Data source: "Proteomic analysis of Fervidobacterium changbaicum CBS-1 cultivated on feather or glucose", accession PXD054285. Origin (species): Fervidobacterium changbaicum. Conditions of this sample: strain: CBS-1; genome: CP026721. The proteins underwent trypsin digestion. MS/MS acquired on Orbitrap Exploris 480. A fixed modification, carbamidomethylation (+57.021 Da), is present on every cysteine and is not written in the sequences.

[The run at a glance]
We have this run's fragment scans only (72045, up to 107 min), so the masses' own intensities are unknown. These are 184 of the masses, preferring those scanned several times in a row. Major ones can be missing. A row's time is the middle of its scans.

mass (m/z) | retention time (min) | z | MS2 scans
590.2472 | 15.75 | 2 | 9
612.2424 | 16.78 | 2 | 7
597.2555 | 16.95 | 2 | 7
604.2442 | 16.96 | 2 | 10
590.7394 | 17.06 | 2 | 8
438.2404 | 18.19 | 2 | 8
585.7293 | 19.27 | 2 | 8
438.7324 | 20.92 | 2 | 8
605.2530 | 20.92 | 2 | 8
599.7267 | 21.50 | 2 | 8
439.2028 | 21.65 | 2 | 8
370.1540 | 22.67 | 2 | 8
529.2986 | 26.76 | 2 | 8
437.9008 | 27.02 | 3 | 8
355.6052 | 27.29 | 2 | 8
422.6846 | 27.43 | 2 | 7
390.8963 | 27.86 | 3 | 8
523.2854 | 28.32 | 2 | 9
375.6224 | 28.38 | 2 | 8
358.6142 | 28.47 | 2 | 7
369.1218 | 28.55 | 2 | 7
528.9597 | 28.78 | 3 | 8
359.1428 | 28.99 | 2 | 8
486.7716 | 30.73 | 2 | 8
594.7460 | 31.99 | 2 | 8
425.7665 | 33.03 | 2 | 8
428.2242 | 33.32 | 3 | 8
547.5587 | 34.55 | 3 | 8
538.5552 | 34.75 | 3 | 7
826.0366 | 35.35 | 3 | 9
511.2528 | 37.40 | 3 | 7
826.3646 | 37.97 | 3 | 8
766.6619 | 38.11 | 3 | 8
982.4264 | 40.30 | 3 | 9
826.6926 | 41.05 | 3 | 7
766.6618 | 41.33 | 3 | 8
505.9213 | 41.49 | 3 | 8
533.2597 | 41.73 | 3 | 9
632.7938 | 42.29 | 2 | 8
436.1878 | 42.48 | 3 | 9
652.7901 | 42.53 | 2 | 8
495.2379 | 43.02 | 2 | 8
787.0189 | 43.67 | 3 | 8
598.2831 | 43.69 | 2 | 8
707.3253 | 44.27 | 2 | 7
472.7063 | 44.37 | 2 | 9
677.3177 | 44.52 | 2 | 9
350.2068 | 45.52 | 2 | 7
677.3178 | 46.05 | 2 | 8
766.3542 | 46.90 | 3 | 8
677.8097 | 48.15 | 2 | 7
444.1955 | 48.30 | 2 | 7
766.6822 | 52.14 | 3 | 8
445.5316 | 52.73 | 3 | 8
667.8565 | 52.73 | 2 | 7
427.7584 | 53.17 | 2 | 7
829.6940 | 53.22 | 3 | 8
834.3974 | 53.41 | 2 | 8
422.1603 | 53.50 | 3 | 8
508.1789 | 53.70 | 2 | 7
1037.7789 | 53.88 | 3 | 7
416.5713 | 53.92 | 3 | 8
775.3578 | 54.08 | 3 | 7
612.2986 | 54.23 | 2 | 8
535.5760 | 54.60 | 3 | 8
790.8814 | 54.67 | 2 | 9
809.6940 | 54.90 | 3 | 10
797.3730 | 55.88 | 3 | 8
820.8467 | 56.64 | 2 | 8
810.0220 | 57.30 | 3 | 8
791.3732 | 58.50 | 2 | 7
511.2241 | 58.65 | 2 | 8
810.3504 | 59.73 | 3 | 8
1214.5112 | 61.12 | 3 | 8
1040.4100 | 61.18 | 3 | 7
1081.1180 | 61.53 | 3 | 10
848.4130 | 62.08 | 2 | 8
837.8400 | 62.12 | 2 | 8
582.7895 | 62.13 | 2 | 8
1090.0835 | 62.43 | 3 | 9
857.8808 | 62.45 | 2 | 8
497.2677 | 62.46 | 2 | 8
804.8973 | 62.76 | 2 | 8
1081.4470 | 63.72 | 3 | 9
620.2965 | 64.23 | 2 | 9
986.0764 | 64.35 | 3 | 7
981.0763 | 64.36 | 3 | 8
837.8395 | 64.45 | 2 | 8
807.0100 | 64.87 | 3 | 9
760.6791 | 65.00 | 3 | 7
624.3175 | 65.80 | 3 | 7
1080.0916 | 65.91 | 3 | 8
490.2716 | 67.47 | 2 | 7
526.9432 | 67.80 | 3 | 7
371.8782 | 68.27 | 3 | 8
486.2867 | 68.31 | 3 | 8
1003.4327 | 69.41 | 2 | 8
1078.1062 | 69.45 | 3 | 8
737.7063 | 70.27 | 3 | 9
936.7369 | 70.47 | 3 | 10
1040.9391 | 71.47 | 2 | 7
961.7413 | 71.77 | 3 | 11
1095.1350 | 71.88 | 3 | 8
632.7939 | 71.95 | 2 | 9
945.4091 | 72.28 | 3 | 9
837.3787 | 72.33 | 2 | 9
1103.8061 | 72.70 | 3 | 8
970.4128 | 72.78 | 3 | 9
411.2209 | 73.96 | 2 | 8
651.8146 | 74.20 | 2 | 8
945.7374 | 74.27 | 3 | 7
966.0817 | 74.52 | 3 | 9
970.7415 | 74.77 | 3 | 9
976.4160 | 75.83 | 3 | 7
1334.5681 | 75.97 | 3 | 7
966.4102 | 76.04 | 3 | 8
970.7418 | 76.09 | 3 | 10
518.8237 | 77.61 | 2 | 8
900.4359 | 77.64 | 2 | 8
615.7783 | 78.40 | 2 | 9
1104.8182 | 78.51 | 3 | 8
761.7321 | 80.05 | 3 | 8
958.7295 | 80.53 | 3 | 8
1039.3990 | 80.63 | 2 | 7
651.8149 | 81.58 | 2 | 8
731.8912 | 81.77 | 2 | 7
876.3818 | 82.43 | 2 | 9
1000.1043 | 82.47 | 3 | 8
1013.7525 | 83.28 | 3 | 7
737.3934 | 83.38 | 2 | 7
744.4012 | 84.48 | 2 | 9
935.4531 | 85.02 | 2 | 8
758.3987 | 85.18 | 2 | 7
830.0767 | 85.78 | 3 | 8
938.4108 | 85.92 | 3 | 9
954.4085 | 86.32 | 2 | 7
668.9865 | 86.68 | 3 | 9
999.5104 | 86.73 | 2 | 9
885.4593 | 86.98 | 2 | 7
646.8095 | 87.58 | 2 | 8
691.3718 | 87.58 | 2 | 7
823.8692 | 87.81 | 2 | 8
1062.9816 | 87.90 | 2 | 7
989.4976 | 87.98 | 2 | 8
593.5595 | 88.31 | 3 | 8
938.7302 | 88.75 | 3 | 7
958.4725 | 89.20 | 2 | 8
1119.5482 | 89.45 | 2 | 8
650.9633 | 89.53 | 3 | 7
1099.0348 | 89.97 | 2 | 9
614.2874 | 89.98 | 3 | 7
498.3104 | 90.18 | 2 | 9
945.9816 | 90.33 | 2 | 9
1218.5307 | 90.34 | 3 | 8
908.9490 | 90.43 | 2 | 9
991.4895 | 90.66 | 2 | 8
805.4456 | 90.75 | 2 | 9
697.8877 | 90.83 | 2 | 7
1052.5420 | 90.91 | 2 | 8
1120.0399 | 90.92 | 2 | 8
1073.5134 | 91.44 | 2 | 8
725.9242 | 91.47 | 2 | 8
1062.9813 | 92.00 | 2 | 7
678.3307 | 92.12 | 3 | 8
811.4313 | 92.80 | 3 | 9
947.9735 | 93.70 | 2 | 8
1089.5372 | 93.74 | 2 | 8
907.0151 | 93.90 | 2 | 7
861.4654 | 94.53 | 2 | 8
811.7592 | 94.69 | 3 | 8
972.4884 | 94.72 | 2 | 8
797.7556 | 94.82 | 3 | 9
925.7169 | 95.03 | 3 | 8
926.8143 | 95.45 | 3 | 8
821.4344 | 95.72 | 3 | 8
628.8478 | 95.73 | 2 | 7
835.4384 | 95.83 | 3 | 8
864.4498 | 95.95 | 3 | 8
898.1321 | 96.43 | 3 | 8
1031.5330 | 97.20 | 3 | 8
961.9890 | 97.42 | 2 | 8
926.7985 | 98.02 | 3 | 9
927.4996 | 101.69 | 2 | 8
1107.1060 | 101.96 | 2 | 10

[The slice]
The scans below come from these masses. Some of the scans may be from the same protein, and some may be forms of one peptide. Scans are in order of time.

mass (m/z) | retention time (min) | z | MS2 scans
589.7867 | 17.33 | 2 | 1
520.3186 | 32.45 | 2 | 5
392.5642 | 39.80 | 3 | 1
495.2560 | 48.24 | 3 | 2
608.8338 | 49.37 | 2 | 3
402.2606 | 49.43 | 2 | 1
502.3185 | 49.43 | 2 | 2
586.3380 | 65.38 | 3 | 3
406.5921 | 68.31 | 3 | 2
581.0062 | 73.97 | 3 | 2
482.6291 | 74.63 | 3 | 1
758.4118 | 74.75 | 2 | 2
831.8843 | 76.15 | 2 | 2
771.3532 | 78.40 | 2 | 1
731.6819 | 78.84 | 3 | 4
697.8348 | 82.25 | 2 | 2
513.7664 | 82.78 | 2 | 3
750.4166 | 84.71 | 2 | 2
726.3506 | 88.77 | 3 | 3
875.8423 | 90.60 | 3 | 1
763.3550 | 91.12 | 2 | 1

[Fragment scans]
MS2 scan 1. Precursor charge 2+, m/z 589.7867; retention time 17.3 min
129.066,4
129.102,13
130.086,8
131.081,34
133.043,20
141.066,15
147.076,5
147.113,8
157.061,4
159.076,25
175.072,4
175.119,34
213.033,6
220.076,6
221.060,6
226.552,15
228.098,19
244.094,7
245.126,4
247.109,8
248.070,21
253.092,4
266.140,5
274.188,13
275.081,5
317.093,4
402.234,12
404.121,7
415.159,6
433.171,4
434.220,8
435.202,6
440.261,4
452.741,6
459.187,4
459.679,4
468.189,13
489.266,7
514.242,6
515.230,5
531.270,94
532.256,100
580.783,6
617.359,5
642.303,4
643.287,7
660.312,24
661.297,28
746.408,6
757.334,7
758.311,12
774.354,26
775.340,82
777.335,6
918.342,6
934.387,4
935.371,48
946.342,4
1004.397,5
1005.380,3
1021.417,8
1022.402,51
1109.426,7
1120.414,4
Proposed sequence: (pyro)-QYGTEKSPGTK
How sure: strong, 90%
Runners-up: none in contention
Protein: NADH-quinone oxidoreductase subunit NuoF (CBS1_03035, A0ABX5QRD5)
Peaks accounted for: 129.102: y1-H2O, 130.086: y1-NH3, 147.113: y1, 247.109: a2, 402.234: y4, 415.159: b4-H2O, 433.171: b4, 452.741: y9++, 489.266: y5, 580.783: parent-H2O++, 617.359: y6, 746.408: y7, 777.335: b7

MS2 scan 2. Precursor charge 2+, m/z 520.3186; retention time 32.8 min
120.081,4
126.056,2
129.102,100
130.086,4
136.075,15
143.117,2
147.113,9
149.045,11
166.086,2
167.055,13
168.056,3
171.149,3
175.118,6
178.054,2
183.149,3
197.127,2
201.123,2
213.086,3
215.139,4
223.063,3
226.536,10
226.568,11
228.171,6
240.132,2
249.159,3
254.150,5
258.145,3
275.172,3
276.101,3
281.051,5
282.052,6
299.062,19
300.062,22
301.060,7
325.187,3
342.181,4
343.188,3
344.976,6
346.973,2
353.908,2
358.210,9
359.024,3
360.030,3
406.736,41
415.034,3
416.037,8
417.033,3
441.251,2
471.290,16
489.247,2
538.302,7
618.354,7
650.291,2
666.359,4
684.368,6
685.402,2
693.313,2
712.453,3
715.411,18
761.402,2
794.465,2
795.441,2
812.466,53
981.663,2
Proposed sequence: VKPPFPVQK
How sure: very strong, 99%
Runners-up: none in contention
Protein: NADH-quinone oxidoreductase subunit NuoF (CBS1_03035, A0ABX5QRD5)
Peaks accounted for: 120.081: immonium F, 129.102: y1-H2O, 130.086: y1-NH3, 147.113: y1, 228.171: b2, 258.145: y2-NH3, 275.172: y2, 325.187: b6-NH3++, 342.181: PPF internal, 358.210: y6++, 406.736: y7++, 441.251: PFPV internal, 471.290: y4, 538.302: PPFPV internal, 618.354: y5, 666.359: PPFPVQ internal, 715.411: y6, 795.441: y7-NH3, 812.466: y7

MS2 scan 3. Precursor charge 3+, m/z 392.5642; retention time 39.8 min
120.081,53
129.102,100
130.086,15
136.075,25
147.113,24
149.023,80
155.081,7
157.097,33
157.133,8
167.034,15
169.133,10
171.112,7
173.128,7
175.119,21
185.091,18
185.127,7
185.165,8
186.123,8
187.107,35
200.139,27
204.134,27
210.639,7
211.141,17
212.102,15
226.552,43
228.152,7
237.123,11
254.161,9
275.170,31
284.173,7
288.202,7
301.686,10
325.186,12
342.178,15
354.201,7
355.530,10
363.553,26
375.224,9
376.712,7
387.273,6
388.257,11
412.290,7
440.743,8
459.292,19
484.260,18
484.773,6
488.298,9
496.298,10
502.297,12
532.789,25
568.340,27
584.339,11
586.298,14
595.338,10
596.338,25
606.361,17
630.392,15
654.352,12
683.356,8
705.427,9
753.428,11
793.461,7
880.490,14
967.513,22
Proposed sequence: SPGTKVFALAGK
How sure: very strong, 99%
Runners-up: none in contention
Protein: NADH-quinone oxidoreductase subunit NuoF (CBS1_03035, A0ABX5QRD5)
Peaks accounted for: 120.081: immonium F, 129.102: y1-H2O, 130.086: y1-NH3, 147.113: y1, 157.097: a2, 185.091: b2, 186.123: y2-H2O, 187.107: y2-NH3, 204.134: y2, 275.170: y3, 363.553: y11+++, 388.257: y4, 459.292: y5, 496.298: y10++, 606.361: y6, 705.427: y7

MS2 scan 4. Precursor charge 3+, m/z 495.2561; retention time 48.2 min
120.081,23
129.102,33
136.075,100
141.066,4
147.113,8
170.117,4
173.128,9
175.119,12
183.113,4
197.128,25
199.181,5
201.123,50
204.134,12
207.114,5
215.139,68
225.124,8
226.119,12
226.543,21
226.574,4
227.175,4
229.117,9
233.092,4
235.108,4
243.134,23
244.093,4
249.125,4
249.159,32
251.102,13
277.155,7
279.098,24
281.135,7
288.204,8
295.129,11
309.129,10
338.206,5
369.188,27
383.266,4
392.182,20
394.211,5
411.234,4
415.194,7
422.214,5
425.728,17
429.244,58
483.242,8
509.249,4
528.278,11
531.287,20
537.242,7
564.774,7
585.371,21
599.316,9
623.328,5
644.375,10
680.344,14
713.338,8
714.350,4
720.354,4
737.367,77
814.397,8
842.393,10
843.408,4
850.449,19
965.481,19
Proposed sequence: ELLYDIGGGHPQGK
How sure: very strong, 99%
Runners-up: none in contention
Protein: NADH-quinone oxidoreductase subunit NuoF (CBS1_03035, A0ABX5QRD5)
Peaks accounted for: 129.102: y1-H2O, 136.075: immonium Y, 147.113: y1, 199.181: LL-CO internal, 201.123: DI-CO internal, 204.134: y2, 215.139: a2, 225.124: b2-H2O, 226.119: PQ internal, 227.175: LL internal, 229.117: DI internal, 243.134: b2, 249.159: LY-CO internal, 251.102: YD-CO internal, 277.155: LY internal, 279.098: YD internal, 309.129: GGGH internal, 338.206: b3-H2O, 369.188: y8++, 392.182: LYD internal, 411.234: y4-H2O, 425.728: y9++, 429.244: y4, 483.242: y10++, 564.774: y11++, 623.328: y6, 680.344: y7, 737.367: y8, 850.449: y9, 965.481: y10

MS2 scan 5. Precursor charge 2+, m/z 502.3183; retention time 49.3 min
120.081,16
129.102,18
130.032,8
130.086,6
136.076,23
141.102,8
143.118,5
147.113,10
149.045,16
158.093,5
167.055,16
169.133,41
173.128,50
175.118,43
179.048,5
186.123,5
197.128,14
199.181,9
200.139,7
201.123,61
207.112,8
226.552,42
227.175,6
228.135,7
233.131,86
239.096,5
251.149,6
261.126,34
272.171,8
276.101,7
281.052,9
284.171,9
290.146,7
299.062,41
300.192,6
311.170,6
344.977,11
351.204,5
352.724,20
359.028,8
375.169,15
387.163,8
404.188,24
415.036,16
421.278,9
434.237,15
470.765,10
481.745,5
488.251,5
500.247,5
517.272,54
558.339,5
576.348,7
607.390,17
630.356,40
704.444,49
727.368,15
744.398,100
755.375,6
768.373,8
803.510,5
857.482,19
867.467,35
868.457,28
Proposed sequence: SLVPPIIHK
How sure: very strong, 98%
Runners-up: none in contention
Protein: NADH-quinone oxidoreductase subunit NuoF (CBS1_03035, A0ABX5QRD5)
Peaks accounted for: 129.102: y1-H2O, 130.086: y1-NH3, 147.113: y1, 173.128: a2, 201.123: b2, 284.171: y2, 300.192: b3, 352.724: y6++, 704.444: y6, 803.510: y7

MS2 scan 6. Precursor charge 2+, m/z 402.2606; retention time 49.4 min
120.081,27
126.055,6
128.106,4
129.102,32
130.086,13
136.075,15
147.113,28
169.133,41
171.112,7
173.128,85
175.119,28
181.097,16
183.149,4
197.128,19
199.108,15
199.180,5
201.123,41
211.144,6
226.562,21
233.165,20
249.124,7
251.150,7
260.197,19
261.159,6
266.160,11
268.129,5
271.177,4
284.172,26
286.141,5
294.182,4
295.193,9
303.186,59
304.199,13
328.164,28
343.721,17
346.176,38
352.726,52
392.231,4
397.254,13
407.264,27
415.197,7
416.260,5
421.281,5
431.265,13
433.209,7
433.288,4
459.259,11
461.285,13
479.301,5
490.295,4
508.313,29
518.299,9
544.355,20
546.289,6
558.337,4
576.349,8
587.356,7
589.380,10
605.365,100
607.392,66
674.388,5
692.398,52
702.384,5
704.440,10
Against scan 5, the neutral mass is about 200.12 Da lighter. Recurring here: scan 5's y1, y2, y6 and y6++.
Proposed sequence: VPPIIHK
How sure: very strong, 99%
Runners-up: none in contention
Protein: NADH-quinone oxidoreductase subunit NuoF (CBS1_03035, A0ABX5QRD5)
Peaks accounted for: 129.102: y1-H2O, 130.086: y1-NH3, 147.113: y1, 169.133: a2, 197.128: b2, 266.160: y2-H2O, 284.172: y2, 294.182: b3, 304.199: y5++, 352.726: y6++, 397.254: y3, 407.264: b4, 421.281: PPII internal, 461.285: PIIH internal, 558.337: PPIIH internal, 607.392: y5, 704.440: y6

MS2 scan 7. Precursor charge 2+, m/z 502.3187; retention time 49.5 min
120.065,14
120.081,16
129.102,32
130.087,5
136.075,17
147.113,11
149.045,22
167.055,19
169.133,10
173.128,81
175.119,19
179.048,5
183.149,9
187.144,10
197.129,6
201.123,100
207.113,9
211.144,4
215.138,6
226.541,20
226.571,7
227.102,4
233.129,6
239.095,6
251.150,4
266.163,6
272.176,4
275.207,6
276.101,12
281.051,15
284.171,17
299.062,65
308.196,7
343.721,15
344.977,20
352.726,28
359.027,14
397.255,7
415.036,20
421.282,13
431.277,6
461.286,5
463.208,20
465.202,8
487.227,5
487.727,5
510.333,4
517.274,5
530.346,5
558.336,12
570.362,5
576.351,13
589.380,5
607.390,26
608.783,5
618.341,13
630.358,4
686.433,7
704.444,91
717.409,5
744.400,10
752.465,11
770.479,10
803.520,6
Same precursor as scan 5 and at about the same time. Shared peaks include that scan's b2, y1, y2, y6, y6++ and y7.
Proposed sequence: SLVPPIIHK
How sure: very strong, 99%
Runners-up: none in contention
Protein: NADH-quinone oxidoreductase subunit NuoF (CBS1_03035, A0ABX5QRD5)
Peaks accounted for: 129.102: y1-H2O, 130.087: y1-NH3, 147.113: y1, 173.128: a2, 201.123: b2, 266.163: y2-H2O, 284.171: y2, 308.196: PPI internal, 352.726: y6++, 397.255: y3, 421.282: PPII internal, 461.286: PIIH internal, 510.333: y4, 558.336: PPIIH internal, 704.444: y6, 803.520: y7

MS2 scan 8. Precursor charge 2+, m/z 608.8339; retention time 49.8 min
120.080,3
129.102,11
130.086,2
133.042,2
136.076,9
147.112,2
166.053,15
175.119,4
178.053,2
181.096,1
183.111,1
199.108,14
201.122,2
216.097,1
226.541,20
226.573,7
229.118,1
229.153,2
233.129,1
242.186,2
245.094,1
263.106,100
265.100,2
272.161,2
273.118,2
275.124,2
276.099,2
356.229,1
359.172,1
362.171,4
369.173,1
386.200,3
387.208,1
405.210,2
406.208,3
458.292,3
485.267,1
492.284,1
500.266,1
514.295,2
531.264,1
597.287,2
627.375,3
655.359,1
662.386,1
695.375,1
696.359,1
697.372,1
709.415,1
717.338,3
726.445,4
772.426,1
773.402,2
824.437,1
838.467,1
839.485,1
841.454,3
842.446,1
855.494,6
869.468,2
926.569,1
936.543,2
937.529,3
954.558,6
Proposed sequence: IKNTGLVEVPM(ox)
How sure: very strong, 99%
Runners-up: none in contention
Protein: NADH-quinone oxidoreductase subunit NuoF (CBS1_03035, A0ABX5QRD5)
Peaks accounted for: 166.053: y1, 199.108: y2-CH4SO, 201.122: VE-CO internal, 216.097: NT internal, 229.118: VE internal, 242.186: b2, 245.094: y2-H2O, 263.106: y2, 272.161: TGL internal, 273.118: NTG internal, 356.229: b3, 362.171: y3, 386.200: NTGL internal, 514.295: b5, 627.375: b6, 709.415: b7-NH3, 726.445: b7, 838.467: b8-NH3, 855.494: b8, 926.569: a9, 936.543: b9-H2O, 937.529: b9-NH3, 954.558: b9

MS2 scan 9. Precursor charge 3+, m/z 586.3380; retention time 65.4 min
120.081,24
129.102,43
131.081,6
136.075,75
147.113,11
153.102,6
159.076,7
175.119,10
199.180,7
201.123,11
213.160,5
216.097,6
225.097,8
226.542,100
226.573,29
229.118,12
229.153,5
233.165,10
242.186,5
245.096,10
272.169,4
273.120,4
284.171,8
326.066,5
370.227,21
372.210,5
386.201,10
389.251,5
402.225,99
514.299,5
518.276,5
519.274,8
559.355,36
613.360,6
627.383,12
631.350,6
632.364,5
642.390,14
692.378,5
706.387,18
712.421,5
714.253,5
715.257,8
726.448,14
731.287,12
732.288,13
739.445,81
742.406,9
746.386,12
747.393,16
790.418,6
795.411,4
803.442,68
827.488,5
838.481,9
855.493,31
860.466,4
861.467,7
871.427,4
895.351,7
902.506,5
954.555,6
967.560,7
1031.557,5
Against scan 8, the neutral mass is about 540.34 Da heavier. The peaks in common include that scan's b2, b5, b6, b7, b8 and b9. Moved by the same mass: scan 8's y1 to 706.387 (y6 here), y2 to 803.442 (y7 here), y3 to 902.506 (y8 here).
Proposed sequence: IKNTGLVEVPM(ox)GITLR
How sure: very strong, 99%
Runners-up: none in contention
Protein: NADH-quinone oxidoreductase subunit NuoF (CBS1_03035, A0ABX5QRD5)
Peaks accounted for: 175.119: y1, 242.186: b2, 273.120: NTG internal, 370.227: y7-CH4SO++, 386.201: NTGL internal, 389.251: y3, 402.225: y7++, 514.299: b5, 559.355: y5, 627.383: b6, 642.390: y6-CH4SO, 692.378: y13-H2O++, 706.387: y6, 726.448: b7, 739.445: y7-CH4SO, 803.442: y7, 855.493: b8, 902.506: y8, 954.555: b9, 967.560: y9-CH4SO, 1031.557: y9

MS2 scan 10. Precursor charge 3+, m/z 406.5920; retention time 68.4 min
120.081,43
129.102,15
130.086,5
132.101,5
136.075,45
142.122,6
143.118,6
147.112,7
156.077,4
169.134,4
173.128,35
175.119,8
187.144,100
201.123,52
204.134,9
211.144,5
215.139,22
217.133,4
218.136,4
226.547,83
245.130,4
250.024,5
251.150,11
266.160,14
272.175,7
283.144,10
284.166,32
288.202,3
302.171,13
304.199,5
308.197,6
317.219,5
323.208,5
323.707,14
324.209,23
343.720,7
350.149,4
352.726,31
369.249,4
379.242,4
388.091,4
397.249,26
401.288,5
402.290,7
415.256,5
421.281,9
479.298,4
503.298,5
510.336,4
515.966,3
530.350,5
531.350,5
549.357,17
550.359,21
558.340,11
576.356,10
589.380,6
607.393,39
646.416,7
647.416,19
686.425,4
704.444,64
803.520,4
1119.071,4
Relative to scan 7, this peptide measures about 214.13 Da heavier. Recurring here: that scan's y1, y2, y3, y4, y6, y6++ and y7. Shifted by that mass: scan 7's b2 to 415.256 (b4 here).
Proposed sequence: TLSLVPPIIHK
How sure: very strong, 99%
Runners-up: none in contention
Protein: NADH-quinone oxidoreductase subunit NuoF (CBS1_03035, A0ABX5QRD5)
Peaks accounted for: 129.102: y1-H2O, 130.086: y1-NH3, 147.112: y1, 187.144: a2, 215.139: b2, 266.160: y2-H2O, 284.166: y2, 302.171: b3, 304.199: y5++, 308.197: PPI internal, 352.726: y6++, 379.242: y3-H2O, 397.249: y3, 415.256: b4, 421.281: PPII internal, 510.336: y4, 558.340: PPIIH internal, 607.393: y5, 704.444: y6, 803.520: y7

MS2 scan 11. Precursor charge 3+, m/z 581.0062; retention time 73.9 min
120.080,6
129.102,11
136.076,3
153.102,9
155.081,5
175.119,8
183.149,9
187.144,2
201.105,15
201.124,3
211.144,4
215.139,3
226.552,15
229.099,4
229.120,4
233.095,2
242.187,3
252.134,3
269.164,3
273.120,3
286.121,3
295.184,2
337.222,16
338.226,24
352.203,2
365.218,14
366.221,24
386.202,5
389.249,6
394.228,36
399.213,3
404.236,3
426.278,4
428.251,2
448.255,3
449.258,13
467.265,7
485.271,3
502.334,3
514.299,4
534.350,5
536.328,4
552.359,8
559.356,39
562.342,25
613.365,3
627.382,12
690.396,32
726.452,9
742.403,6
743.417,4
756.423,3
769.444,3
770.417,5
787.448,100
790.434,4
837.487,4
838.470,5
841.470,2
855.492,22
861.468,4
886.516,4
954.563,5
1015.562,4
Relative to scan 9, the neutral mass is about 16.00 Da lighter. The peaks in common include that scan's b5, b6, b7, b8, b9, y1, y3 and y5. Moved by the same mass, divided by the ion's charge: scan 9's y6 to 690.396, y7 to 787.448, y7++ to 394.228, y8 to 886.516, y9 to 1015.562.
Proposed sequence: IKNTGLVEVPMGITLR
How sure: very strong, 99%
Runners-up: none in contention
Protein: NADH-quinone oxidoreductase subunit NuoF (CBS1_03035, A0ABX5QRD5)
Peaks accounted for: 175.119: y1, 187.144: IT-CO internal, 201.105: PM-CO internal, 201.124: VE-CO internal, 215.139: IT internal, 229.099: PM internal, 229.120: VE internal, 242.187: b2, 273.120: NTG internal, 286.121: PMG internal, 386.202: NTGL internal, 389.249: y3, 394.228: y7++, 428.251: b8++, 502.334: y4, 514.299: b5, 559.356: y5, 627.382: b6, 690.396: y6, 726.452: b7, 769.444: y7-H2O, 770.417: y7-NH3, 787.448: y7, 837.487: b8-H2O, 838.470: b8-NH3, 855.492: b8, 886.516: y8, 954.563: b9, 1015.562: y9

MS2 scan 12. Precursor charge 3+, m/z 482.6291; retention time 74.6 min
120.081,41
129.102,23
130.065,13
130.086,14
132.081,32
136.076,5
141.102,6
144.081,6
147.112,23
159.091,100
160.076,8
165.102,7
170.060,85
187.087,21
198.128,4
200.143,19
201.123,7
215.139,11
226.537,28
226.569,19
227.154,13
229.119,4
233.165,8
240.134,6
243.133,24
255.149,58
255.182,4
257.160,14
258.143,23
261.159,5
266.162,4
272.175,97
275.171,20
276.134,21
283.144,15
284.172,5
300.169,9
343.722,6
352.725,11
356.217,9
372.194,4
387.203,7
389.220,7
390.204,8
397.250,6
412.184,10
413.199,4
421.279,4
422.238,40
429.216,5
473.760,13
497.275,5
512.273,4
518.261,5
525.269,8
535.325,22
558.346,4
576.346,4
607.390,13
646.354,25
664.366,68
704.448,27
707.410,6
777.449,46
Relative to scan 10, this peptide measures about 228.11 Da heavier. The peaks in common include that scan's y1, y2, y3, y5, y6 and y6++.
Proposed sequence: VETLSLVPPIIHK
How sure: moderate, 80%
Runners-up: none of these, very weak, 20%
Protein: NADH-quinone oxidoreductase subunit NuoF (CBS1_03035, A0ABX5QRD5), if the peptide is right
Peaks accounted for: 129.102: y1-H2O, 130.086: y1-NH3, 147.112: y1, 201.123: a2, 229.119: b2, 266.162: y2-H2O, 284.172: y2, 352.725: y6++, 397.250: y3, 512.273: b5-H2O, 607.390: y5, 704.448: y6

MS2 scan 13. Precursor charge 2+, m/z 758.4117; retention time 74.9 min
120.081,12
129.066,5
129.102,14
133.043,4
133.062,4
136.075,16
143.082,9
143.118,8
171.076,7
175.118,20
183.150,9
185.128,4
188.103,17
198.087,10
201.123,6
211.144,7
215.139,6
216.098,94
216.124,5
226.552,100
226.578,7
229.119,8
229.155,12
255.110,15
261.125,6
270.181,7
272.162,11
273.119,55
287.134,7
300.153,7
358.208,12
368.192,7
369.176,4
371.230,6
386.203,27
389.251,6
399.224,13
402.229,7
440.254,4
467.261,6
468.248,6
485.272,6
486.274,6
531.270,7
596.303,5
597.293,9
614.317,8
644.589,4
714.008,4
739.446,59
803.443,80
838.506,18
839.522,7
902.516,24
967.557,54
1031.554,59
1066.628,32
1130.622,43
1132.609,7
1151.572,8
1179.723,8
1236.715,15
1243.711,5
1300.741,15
Relative to scan 9, the neutral mass is about 241.18 Da lighter. The peaks in common include scan 9's y1, y3, y7, y7++, y8 and y9. Shifted by that mass: that scan's b5 to 273.119 (b3 here), b6 to 386.203 (b4 here), b7 to 485.272 (b5 here), b8 to 614.317 (b6 here).
Proposed sequence: NTGLVEVPM(ox)GITLR
How sure: very strong, 99%
Runners-up: none in contention
Protein: NADH-quinone oxidoreductase subunit NuoF (CBS1_03035, A0ABX5QRD5)
Peaks accounted for: 175.118: y1, 188.103: a2, 198.087: b2-H2O, 201.123: VE-CO internal, 215.139: IT internal, 216.098: b2, 229.119: VE internal, 255.110: b3-H2O, 270.181: GLV internal, 272.162: TGL internal, 273.119: b3, 358.208: a4, 368.192: b4-H2O, 369.176: b4-NH3, 371.230: TGLV internal, 386.203: b4, 389.251: y3, 399.224: GLVE internal, 402.229: y7++, 467.261: b5-H2O, 468.248: b5-NH3, 485.272: b5, 596.303: b6-H2O, 597.293: b6-NH3, 614.317: b6, 739.446: y7-CH4SO, 803.443: y7, 902.516: y8, 967.557: y9-CH4SO, 1031.554: y9, 1066.628: y10-CH4SO, 1130.622: y10, 1243.711: y11, 1300.741: y12

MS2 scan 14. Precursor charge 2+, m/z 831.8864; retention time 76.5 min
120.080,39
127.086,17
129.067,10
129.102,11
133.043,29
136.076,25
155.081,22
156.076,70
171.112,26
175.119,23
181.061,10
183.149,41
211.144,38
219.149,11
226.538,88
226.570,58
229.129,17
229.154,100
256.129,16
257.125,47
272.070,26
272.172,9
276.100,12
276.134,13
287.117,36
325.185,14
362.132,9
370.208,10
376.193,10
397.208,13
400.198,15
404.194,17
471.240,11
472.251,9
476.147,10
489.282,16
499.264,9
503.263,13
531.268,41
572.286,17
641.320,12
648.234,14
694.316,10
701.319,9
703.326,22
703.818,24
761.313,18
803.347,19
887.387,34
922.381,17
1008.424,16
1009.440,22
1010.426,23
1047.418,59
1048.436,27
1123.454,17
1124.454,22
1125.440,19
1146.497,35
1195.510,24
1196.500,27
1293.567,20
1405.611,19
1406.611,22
Proposed sequence: IGAGAFVCGEETALMH
How sure: very strong, 99%
Runners-up: none in contention
Protein: NADH-quinone oxidoreductase subunit NuoF (CBS1_03035, A0ABX5QRD5)
Peaks accounted for: 120.080: immonium F, 133.043: immonium C(cam), 156.076: y1, 171.112: b2, 257.125: GAGA internal, 276.134: GAF internal, 287.117: y2, 370.208: b5, 400.198: y3, 471.240: y4, 476.147: CGEE internal, 499.264: b6-H2O, 572.286: y5, 701.319: y6, 887.387: y8, 1047.418: y9, 1146.497: y10, 1293.567: y11

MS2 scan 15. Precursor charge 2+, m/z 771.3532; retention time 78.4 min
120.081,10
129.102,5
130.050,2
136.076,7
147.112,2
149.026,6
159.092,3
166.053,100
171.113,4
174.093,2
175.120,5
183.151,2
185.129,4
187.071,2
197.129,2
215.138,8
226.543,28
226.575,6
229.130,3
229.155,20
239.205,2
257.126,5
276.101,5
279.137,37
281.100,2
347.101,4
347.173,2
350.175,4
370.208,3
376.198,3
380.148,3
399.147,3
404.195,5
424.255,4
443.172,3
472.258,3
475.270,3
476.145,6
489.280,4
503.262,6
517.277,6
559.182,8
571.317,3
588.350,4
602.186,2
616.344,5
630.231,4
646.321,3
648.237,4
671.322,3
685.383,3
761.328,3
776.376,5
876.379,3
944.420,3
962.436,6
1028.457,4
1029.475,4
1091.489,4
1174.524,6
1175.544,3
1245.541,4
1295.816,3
Compared with scan 14, this peptide measures about 121.07 Da lighter. The peaks in common include scan 14's b2 and b5. Shifted by that mass: that scan's y2 to 166.053 (y1 here), y3 to 279.137 (y2 here), y4 to 350.175 (y3 here).
Proposed sequence: IGAGAFVCGEETALM(ox)
How sure: very strong, 99%
Runners-up: none in contention
Protein: NADH-quinone oxidoreductase subunit NuoF (CBS1_03035, A0ABX5QRD5)
Peaks accounted for: 120.081: immonium F, 166.053: y1, 171.113: b2, 185.129: AL internal, 187.071: GE internal, 215.138: y2-CH4SO, 257.126: GAGA internal, 279.137: y2, 347.101: CGE internal, 347.173: AGAF internal, 350.175: y3, 370.208: b5, 476.145: CGEE internal, 489.280: a6, 517.277: b6, 588.350: a7, 616.344: b7, 776.376: b8, 944.420: b10-H2O, 962.436: b10, 1091.489: b11, 1174.524: b12-H2O

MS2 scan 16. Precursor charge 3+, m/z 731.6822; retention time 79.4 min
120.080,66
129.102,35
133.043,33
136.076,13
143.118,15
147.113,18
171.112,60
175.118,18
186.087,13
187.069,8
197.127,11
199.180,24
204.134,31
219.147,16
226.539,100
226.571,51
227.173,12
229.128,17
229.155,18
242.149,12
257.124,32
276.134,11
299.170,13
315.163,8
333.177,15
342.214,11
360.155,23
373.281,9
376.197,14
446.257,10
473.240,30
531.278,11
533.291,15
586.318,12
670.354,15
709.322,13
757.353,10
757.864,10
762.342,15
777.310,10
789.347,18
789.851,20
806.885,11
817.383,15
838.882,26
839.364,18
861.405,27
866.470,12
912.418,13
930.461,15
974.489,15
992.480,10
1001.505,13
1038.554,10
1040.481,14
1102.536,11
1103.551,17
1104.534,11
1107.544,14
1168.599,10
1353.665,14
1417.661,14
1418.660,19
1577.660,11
Against scan 15, the neutral mass is about 651.33 Da heavier. Recurring here: that scan's b2. Shifted by that mass: scan 15's y1 to 817.383 (y7 here), y2 to 930.461 (y8 here), y3 to 1001.505 (y9 here).
Proposed sequence: IGAGAFVCGEETALM(ox)HSIEGK
How sure: very strong, 99%
Runners-up: none in contention
Protein: NADH-quinone oxidoreductase subunit NuoF (CBS1_03035, A0ABX5QRD5)
Peaks accounted for: 120.080: immonium F, 129.102: y1-H2O, 133.043: immonium C(cam), 143.118: a2, 147.113: y1, 171.112: b2, 186.087: GAG internal, 204.134: y2, 242.149: b3, 257.124: GAGA internal, 276.134: GAF internal, 299.170: b4, 315.163: y3-H2O, 333.177: y3, 446.257: y4, 533.291: y5, 670.354: y6, 709.322: y13++, 757.353: y14-CH4SO++, 789.347: y14++, 789.851: y14++ M+1, 806.885: y15-CH4SO++, 817.383: y7, 838.882: y15++, 866.470: y8-CH4SO, 912.418: y16++, 930.461: y8, 1001.505: y9, 1038.554: y10-CH4SO, 1040.481: y20++, 1353.665: y13-CH4SO, 1417.661: y13, 1418.660: y13 M+1

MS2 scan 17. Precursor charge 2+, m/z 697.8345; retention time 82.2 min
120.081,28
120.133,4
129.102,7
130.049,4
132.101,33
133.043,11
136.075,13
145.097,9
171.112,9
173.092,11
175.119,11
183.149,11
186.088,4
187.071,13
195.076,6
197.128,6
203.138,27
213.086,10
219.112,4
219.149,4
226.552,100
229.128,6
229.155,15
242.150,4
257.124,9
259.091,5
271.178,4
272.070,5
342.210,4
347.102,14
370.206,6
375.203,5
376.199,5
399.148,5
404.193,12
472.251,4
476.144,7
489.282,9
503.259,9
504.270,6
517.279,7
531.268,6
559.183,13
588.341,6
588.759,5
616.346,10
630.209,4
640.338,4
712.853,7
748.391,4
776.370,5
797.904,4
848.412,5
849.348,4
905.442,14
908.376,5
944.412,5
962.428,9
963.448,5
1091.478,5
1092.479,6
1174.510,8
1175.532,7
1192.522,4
Relative to scan 14, the neutral mass is about 268.10 Da lighter. Recurring here: that scan's b2 and b5. Moved by the same mass: scan 14's y4 to 203.138 (y2 here).
Proposed sequence: IGAGAFVCGEETAL
How sure: very strong, 99%
Runners-up: none in contention
Protein: NADH-quinone oxidoreductase subunit NuoF (CBS1_03035, A0ABX5QRD5)
Peaks accounted for: 120.081: immonium F, 132.101: y1, 133.043: immonium C(cam), 171.112: b2, 186.088: GAG internal, 203.138: y2, 242.150: b3, 257.124: GAGA internal, 342.210: a5, 347.102: CGE internal, 370.206: b5, 375.203: GAFV internal, 476.144: CGEE internal, 489.282: a6, 517.279: b6, 616.346: b7, 776.370: b8, 944.412: b10-H2O, 962.428: b10, 1091.478: b11, 1092.479: b11 M+1, 1174.510: b12-H2O, 1192.522: b12

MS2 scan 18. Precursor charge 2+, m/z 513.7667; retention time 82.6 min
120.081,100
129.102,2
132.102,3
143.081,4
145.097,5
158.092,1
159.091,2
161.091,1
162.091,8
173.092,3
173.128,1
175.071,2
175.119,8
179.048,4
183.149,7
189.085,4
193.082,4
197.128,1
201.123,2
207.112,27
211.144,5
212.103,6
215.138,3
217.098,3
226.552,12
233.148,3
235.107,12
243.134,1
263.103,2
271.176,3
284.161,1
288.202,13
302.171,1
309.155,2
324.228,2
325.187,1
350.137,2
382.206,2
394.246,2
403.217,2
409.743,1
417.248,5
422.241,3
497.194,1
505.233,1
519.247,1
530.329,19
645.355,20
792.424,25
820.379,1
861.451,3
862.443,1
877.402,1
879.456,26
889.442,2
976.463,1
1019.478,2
Proposed sequence: FSFDIEIR
How sure: very strong, 99%
Runners-up: none in contention
Protein: NADH-quinone oxidoreductase subunit NuoF (CBS1_03035, A0ABX5QRD5)
Peaks accounted for: 120.081: immonium F, 158.092: y1-NH3, 175.119: y1, 207.112: a2, 215.138: IE-CO internal, 217.098: b2-H2O, 235.107: b2, 243.134: IE internal, 263.103: FD internal, 271.176: y2-NH3, 288.202: y2, 350.137: SFD internal, 417.248: y3, 505.233: FDIE internal, 530.329: y4, 645.355: y5, 792.424: y6, 861.451: y7-H2O, 879.456: y7

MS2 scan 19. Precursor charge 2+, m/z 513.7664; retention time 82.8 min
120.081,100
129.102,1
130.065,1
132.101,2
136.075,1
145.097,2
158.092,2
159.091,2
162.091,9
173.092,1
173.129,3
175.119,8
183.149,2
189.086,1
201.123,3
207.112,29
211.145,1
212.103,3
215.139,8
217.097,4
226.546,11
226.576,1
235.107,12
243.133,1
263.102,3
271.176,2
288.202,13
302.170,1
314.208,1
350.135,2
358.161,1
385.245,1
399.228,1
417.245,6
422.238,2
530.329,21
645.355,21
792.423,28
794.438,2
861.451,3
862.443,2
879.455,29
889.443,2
Same precursor as scan 18 and at about the same time. The peaks in common include scan 18's b2, y1, y2, y3, y4, y5, y6 and y7.
Proposed sequence: FSFDIEIR
How sure: very strong, 99%
Runners-up: none in contention
Protein: NADH-quinone oxidoreductase subunit NuoF (CBS1_03035, A0ABX5QRD5)
Peaks accounted for: 120.081: immonium F, 158.092: y1-NH3, 175.119: y1, 207.112: a2, 215.139: IE-CO internal, 217.097: b2-H2O, 235.107: b2, 243.133: IE internal, 263.102: FD internal, 271.176: y2-NH3, 288.202: y2, 350.135: SFD internal, 358.161: DIE internal, 417.245: y3, 530.329: y4, 645.355: y5, 792.423: y6, 861.451: y7-H2O, 879.455: y7

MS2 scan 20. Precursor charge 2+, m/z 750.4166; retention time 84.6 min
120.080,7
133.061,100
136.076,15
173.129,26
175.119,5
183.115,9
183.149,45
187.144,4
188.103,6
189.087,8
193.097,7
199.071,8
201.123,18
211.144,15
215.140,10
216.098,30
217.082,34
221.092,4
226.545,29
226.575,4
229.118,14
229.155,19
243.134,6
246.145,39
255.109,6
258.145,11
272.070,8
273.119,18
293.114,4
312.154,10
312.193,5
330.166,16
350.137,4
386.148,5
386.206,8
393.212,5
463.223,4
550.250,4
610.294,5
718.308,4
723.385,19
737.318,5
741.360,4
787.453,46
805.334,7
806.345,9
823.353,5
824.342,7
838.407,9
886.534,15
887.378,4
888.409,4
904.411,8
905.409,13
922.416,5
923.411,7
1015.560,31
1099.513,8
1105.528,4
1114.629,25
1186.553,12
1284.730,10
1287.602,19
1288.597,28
Compared with scan 13, the neutral mass is about 15.99 Da lighter. The peaks in common include that scan's b2, b3, b4 and y1. Shifted by that mass: that scan's y7 to 787.453, y9 to 1015.560, y10 to 1114.629, y12 to 1284.730.
Proposed sequence: NTGLVEVPMGITLR
How sure: very strong, 99%
Runners-up: none in contention
Protein: NADH-quinone oxidoreductase subunit NuoF (CBS1_03035, A0ABX5QRD5)
Peaks accounted for: 175.119: y1, 188.103: a2, 199.071: b2-NH3, 216.098: b2, 255.109: b3-H2O, 273.119: b3, 386.206: b4, 787.453: y7, 1015.560: y9, 1114.629: y10, 1284.730: y12

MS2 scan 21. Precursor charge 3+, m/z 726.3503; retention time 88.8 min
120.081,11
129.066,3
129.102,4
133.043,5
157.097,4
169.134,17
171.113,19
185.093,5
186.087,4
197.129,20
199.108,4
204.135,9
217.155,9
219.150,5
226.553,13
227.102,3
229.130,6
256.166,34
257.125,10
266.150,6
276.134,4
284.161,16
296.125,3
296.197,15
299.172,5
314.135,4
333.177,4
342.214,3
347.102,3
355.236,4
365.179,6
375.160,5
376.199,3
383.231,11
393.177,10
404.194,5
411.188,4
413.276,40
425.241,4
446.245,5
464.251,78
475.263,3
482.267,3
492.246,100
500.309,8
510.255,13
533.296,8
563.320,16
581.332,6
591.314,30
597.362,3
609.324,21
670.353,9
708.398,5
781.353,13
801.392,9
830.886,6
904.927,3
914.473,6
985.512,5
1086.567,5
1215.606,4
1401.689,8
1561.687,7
Relative to scan 16, this peptide measures about 16.00 Da lighter. Recurring here: that scan's b2, b4, y2, y3, y5 and y6. Moved by the same mass, divided by the ion's charge: scan 16's y7 to 801.392, y8 to 914.473, y9 to 985.512, y14++ to 781.353, y15++ to 830.886.
Proposed sequence: IGAGAFVCGEETALMHSIEGK
How sure: very strong, 99%
Runners-up: none in contention
Protein: NADH-quinone oxidoreductase subunit NuoF (CBS1_03035, A0ABX5QRD5)
Peaks accounted for: 120.081: immonium F, 129.102: y1-H2O, 133.043: immonium C(cam), 171.113: b2, 204.135: y2, 299.172: b4, 333.177: y3, 533.296: y5, 670.353: y6, 781.353: y14++, 801.392: y7, 830.886: y15++, 914.473: y8, 985.512: y9, 1086.567: y10, 1215.606: y11, 1561.687: y14

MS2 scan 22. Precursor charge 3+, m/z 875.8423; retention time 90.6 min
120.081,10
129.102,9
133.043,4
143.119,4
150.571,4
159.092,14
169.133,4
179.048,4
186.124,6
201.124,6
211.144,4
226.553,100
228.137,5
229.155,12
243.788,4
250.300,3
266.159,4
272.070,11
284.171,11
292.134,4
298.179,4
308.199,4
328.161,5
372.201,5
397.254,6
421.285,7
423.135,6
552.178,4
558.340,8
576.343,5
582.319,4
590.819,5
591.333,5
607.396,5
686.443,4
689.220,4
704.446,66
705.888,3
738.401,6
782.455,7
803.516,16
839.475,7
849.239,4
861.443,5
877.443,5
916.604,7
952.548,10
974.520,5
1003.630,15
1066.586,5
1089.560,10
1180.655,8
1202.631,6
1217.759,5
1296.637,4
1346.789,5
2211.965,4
Against scan 10, this peptide measures about 1407.75 Da heavier. Shared peaks include scan 10's y2, y3, y5, y6 and y7.
Proposed sequence: GLWGKPTVINNVETLSLVPPIIHK
How sure: very strong, 99%
Runners-up: none in contention
Protein: NADH-quinone oxidoreductase subunit NuoF (CBS1_03035, A0ABX5QRD5)
Peaks accounted for: 129.102: y1-H2O, 143.119: a2, 159.092: immonium W, 266.159: y2-H2O, 284.171: y2, 328.161: NNV internal, 372.201: WGK internal, 397.254: y3, 558.340: PPIIH internal, 582.319: b11-NH3++, 590.819: b11++, 607.396: y5, 704.446: y6, 803.516: y7, 839.475: b8, 916.604: y8, 952.548: b9, 1003.630: y9, 1066.586: b10, 1180.655: b11, 1217.759: y11, 1346.789: y12

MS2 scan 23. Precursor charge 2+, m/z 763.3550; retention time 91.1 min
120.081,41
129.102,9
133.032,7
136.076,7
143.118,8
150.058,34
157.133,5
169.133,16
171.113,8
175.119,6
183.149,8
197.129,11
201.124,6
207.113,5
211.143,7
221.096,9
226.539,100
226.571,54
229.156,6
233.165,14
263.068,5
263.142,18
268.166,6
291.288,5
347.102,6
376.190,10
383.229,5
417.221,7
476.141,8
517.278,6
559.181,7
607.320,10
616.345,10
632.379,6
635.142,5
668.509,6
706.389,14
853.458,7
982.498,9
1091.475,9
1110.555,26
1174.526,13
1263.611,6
Compared with scan 15, the neutral mass is about 16.00 Da lighter. Shared peaks include that scan's b2, b6, b7 and b11. Shifted by that mass: scan 15's y1 to 150.058, y2 to 263.142.
Proposed sequence: IGAGAFVCGEETALM
How sure: strong, 90%
Runners-up: none in contention
Protein: NADH-quinone oxidoreductase subunit NuoF (CBS1_03035, A0ABX5QRD5)
Peaks accounted for: 120.081: immonium F, 143.118: a2, 150.058: y1, 171.113: b2, 263.142: y2, 347.102: CGE internal, 417.221: y4-H2O, 476.141: CGEE internal, 517.278: b6, 616.345: b7, 1091.475: b11, 1174.526: b12-H2O

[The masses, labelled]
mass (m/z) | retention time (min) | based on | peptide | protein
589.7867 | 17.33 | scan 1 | (pyro)-QYGTEKSPGTK | NADH-quinone oxidoreductase subunit NuoF (A0ABX5QRD5)
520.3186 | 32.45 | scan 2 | VKPPFPVQK | NADH-quinone oxidoreductase subunit NuoF (A0ABX5QRD5)
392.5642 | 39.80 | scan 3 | SPGTKVFALAGK | NADH-quinone oxidoreductase subunit NuoF (A0ABX5QRD5)
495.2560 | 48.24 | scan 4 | ELLYDIGGGHPQGK | NADH-quinone oxidoreductase subunit NuoF (A0ABX5QRD5)
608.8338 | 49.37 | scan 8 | IKNTGLVEVPM(ox) | NADH-quinone oxidoreductase subunit NuoF (A0ABX5QRD5)
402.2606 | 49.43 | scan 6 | VPPIIHK | NADH-quinone oxidoreductase subunit NuoF (A0ABX5QRD5)
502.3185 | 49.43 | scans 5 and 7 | SLVPPIIHK | NADH-quinone oxidoreductase subunit NuoF (A0ABX5QRD5)
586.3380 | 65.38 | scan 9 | IKNTGLVEVPM(ox)GITLR | NADH-quinone oxidoreductase subunit NuoF (A0ABX5QRD5)
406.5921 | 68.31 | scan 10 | TLSLVPPIIHK | NADH-quinone oxidoreductase subunit NuoF (A0ABX5QRD5)
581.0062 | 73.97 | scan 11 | IKNTGLVEVPMGITLR | NADH-quinone oxidoreductase subunit NuoF (A0ABX5QRD5)
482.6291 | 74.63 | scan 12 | VETLSLVPPIIHK (uncertain) | NADH-quinone oxidoreductase subunit NuoF (A0ABX5QRD5), if the peptide is right
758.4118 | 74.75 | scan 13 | NTGLVEVPM(ox)GITLR | NADH-quinone oxidoreductase subunit NuoF (A0ABX5QRD5)
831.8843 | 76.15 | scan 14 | IGAGAFVCGEETALMH | NADH-quinone oxidoreductase subunit NuoF (A0ABX5QRD5)
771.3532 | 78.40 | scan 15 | IGAGAFVCGEETALM(ox) | NADH-quinone oxidoreductase subunit NuoF (A0ABX5QRD5)
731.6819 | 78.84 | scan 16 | IGAGAFVCGEETALM(ox)HSIEGK | NADH-quinone oxidoreductase subunit NuoF (A0ABX5QRD5)
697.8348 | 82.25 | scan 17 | IGAGAFVCGEETAL | NADH-quinone oxidoreductase subunit NuoF (A0ABX5QRD5)
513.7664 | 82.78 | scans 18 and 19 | FSFDIEIR | NADH-quinone oxidoreductase subunit NuoF (A0ABX5QRD5)
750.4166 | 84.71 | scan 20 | NTGLVEVPMGITLR | NADH-quinone oxidoreductase subunit NuoF (A0ABX5QRD5)
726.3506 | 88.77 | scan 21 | IGAGAFVCGEETALMHSIEGK | NADH-quinone oxidoreductase subunit NuoF (A0ABX5QRD5)
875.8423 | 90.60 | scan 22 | GLWGKPTVINNVETLSLVPPIIHK | NADH-quinone oxidoreductase subunit NuoF (A0ABX5QRD5)
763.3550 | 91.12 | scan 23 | IGAGAFVCGEETALM | NADH-quinone oxidoreductase subunit NuoF (A0ABX5QRD5)

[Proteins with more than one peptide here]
- Scans 1, 2, 3, 4, 5, 6, 7, 8, 9, 10, 11, 13, 14, 15, 16, 17, 18, 19, 20, 21, 22 and 23: 16 peptides of NADH-quinone oxidoreductase subunit NuoF (CBS1_03035, A0ABX5QRD5). These scans cover residues 271-299, 305-337 and 344-391 of its 609 residues. Scan 12 may belong here too.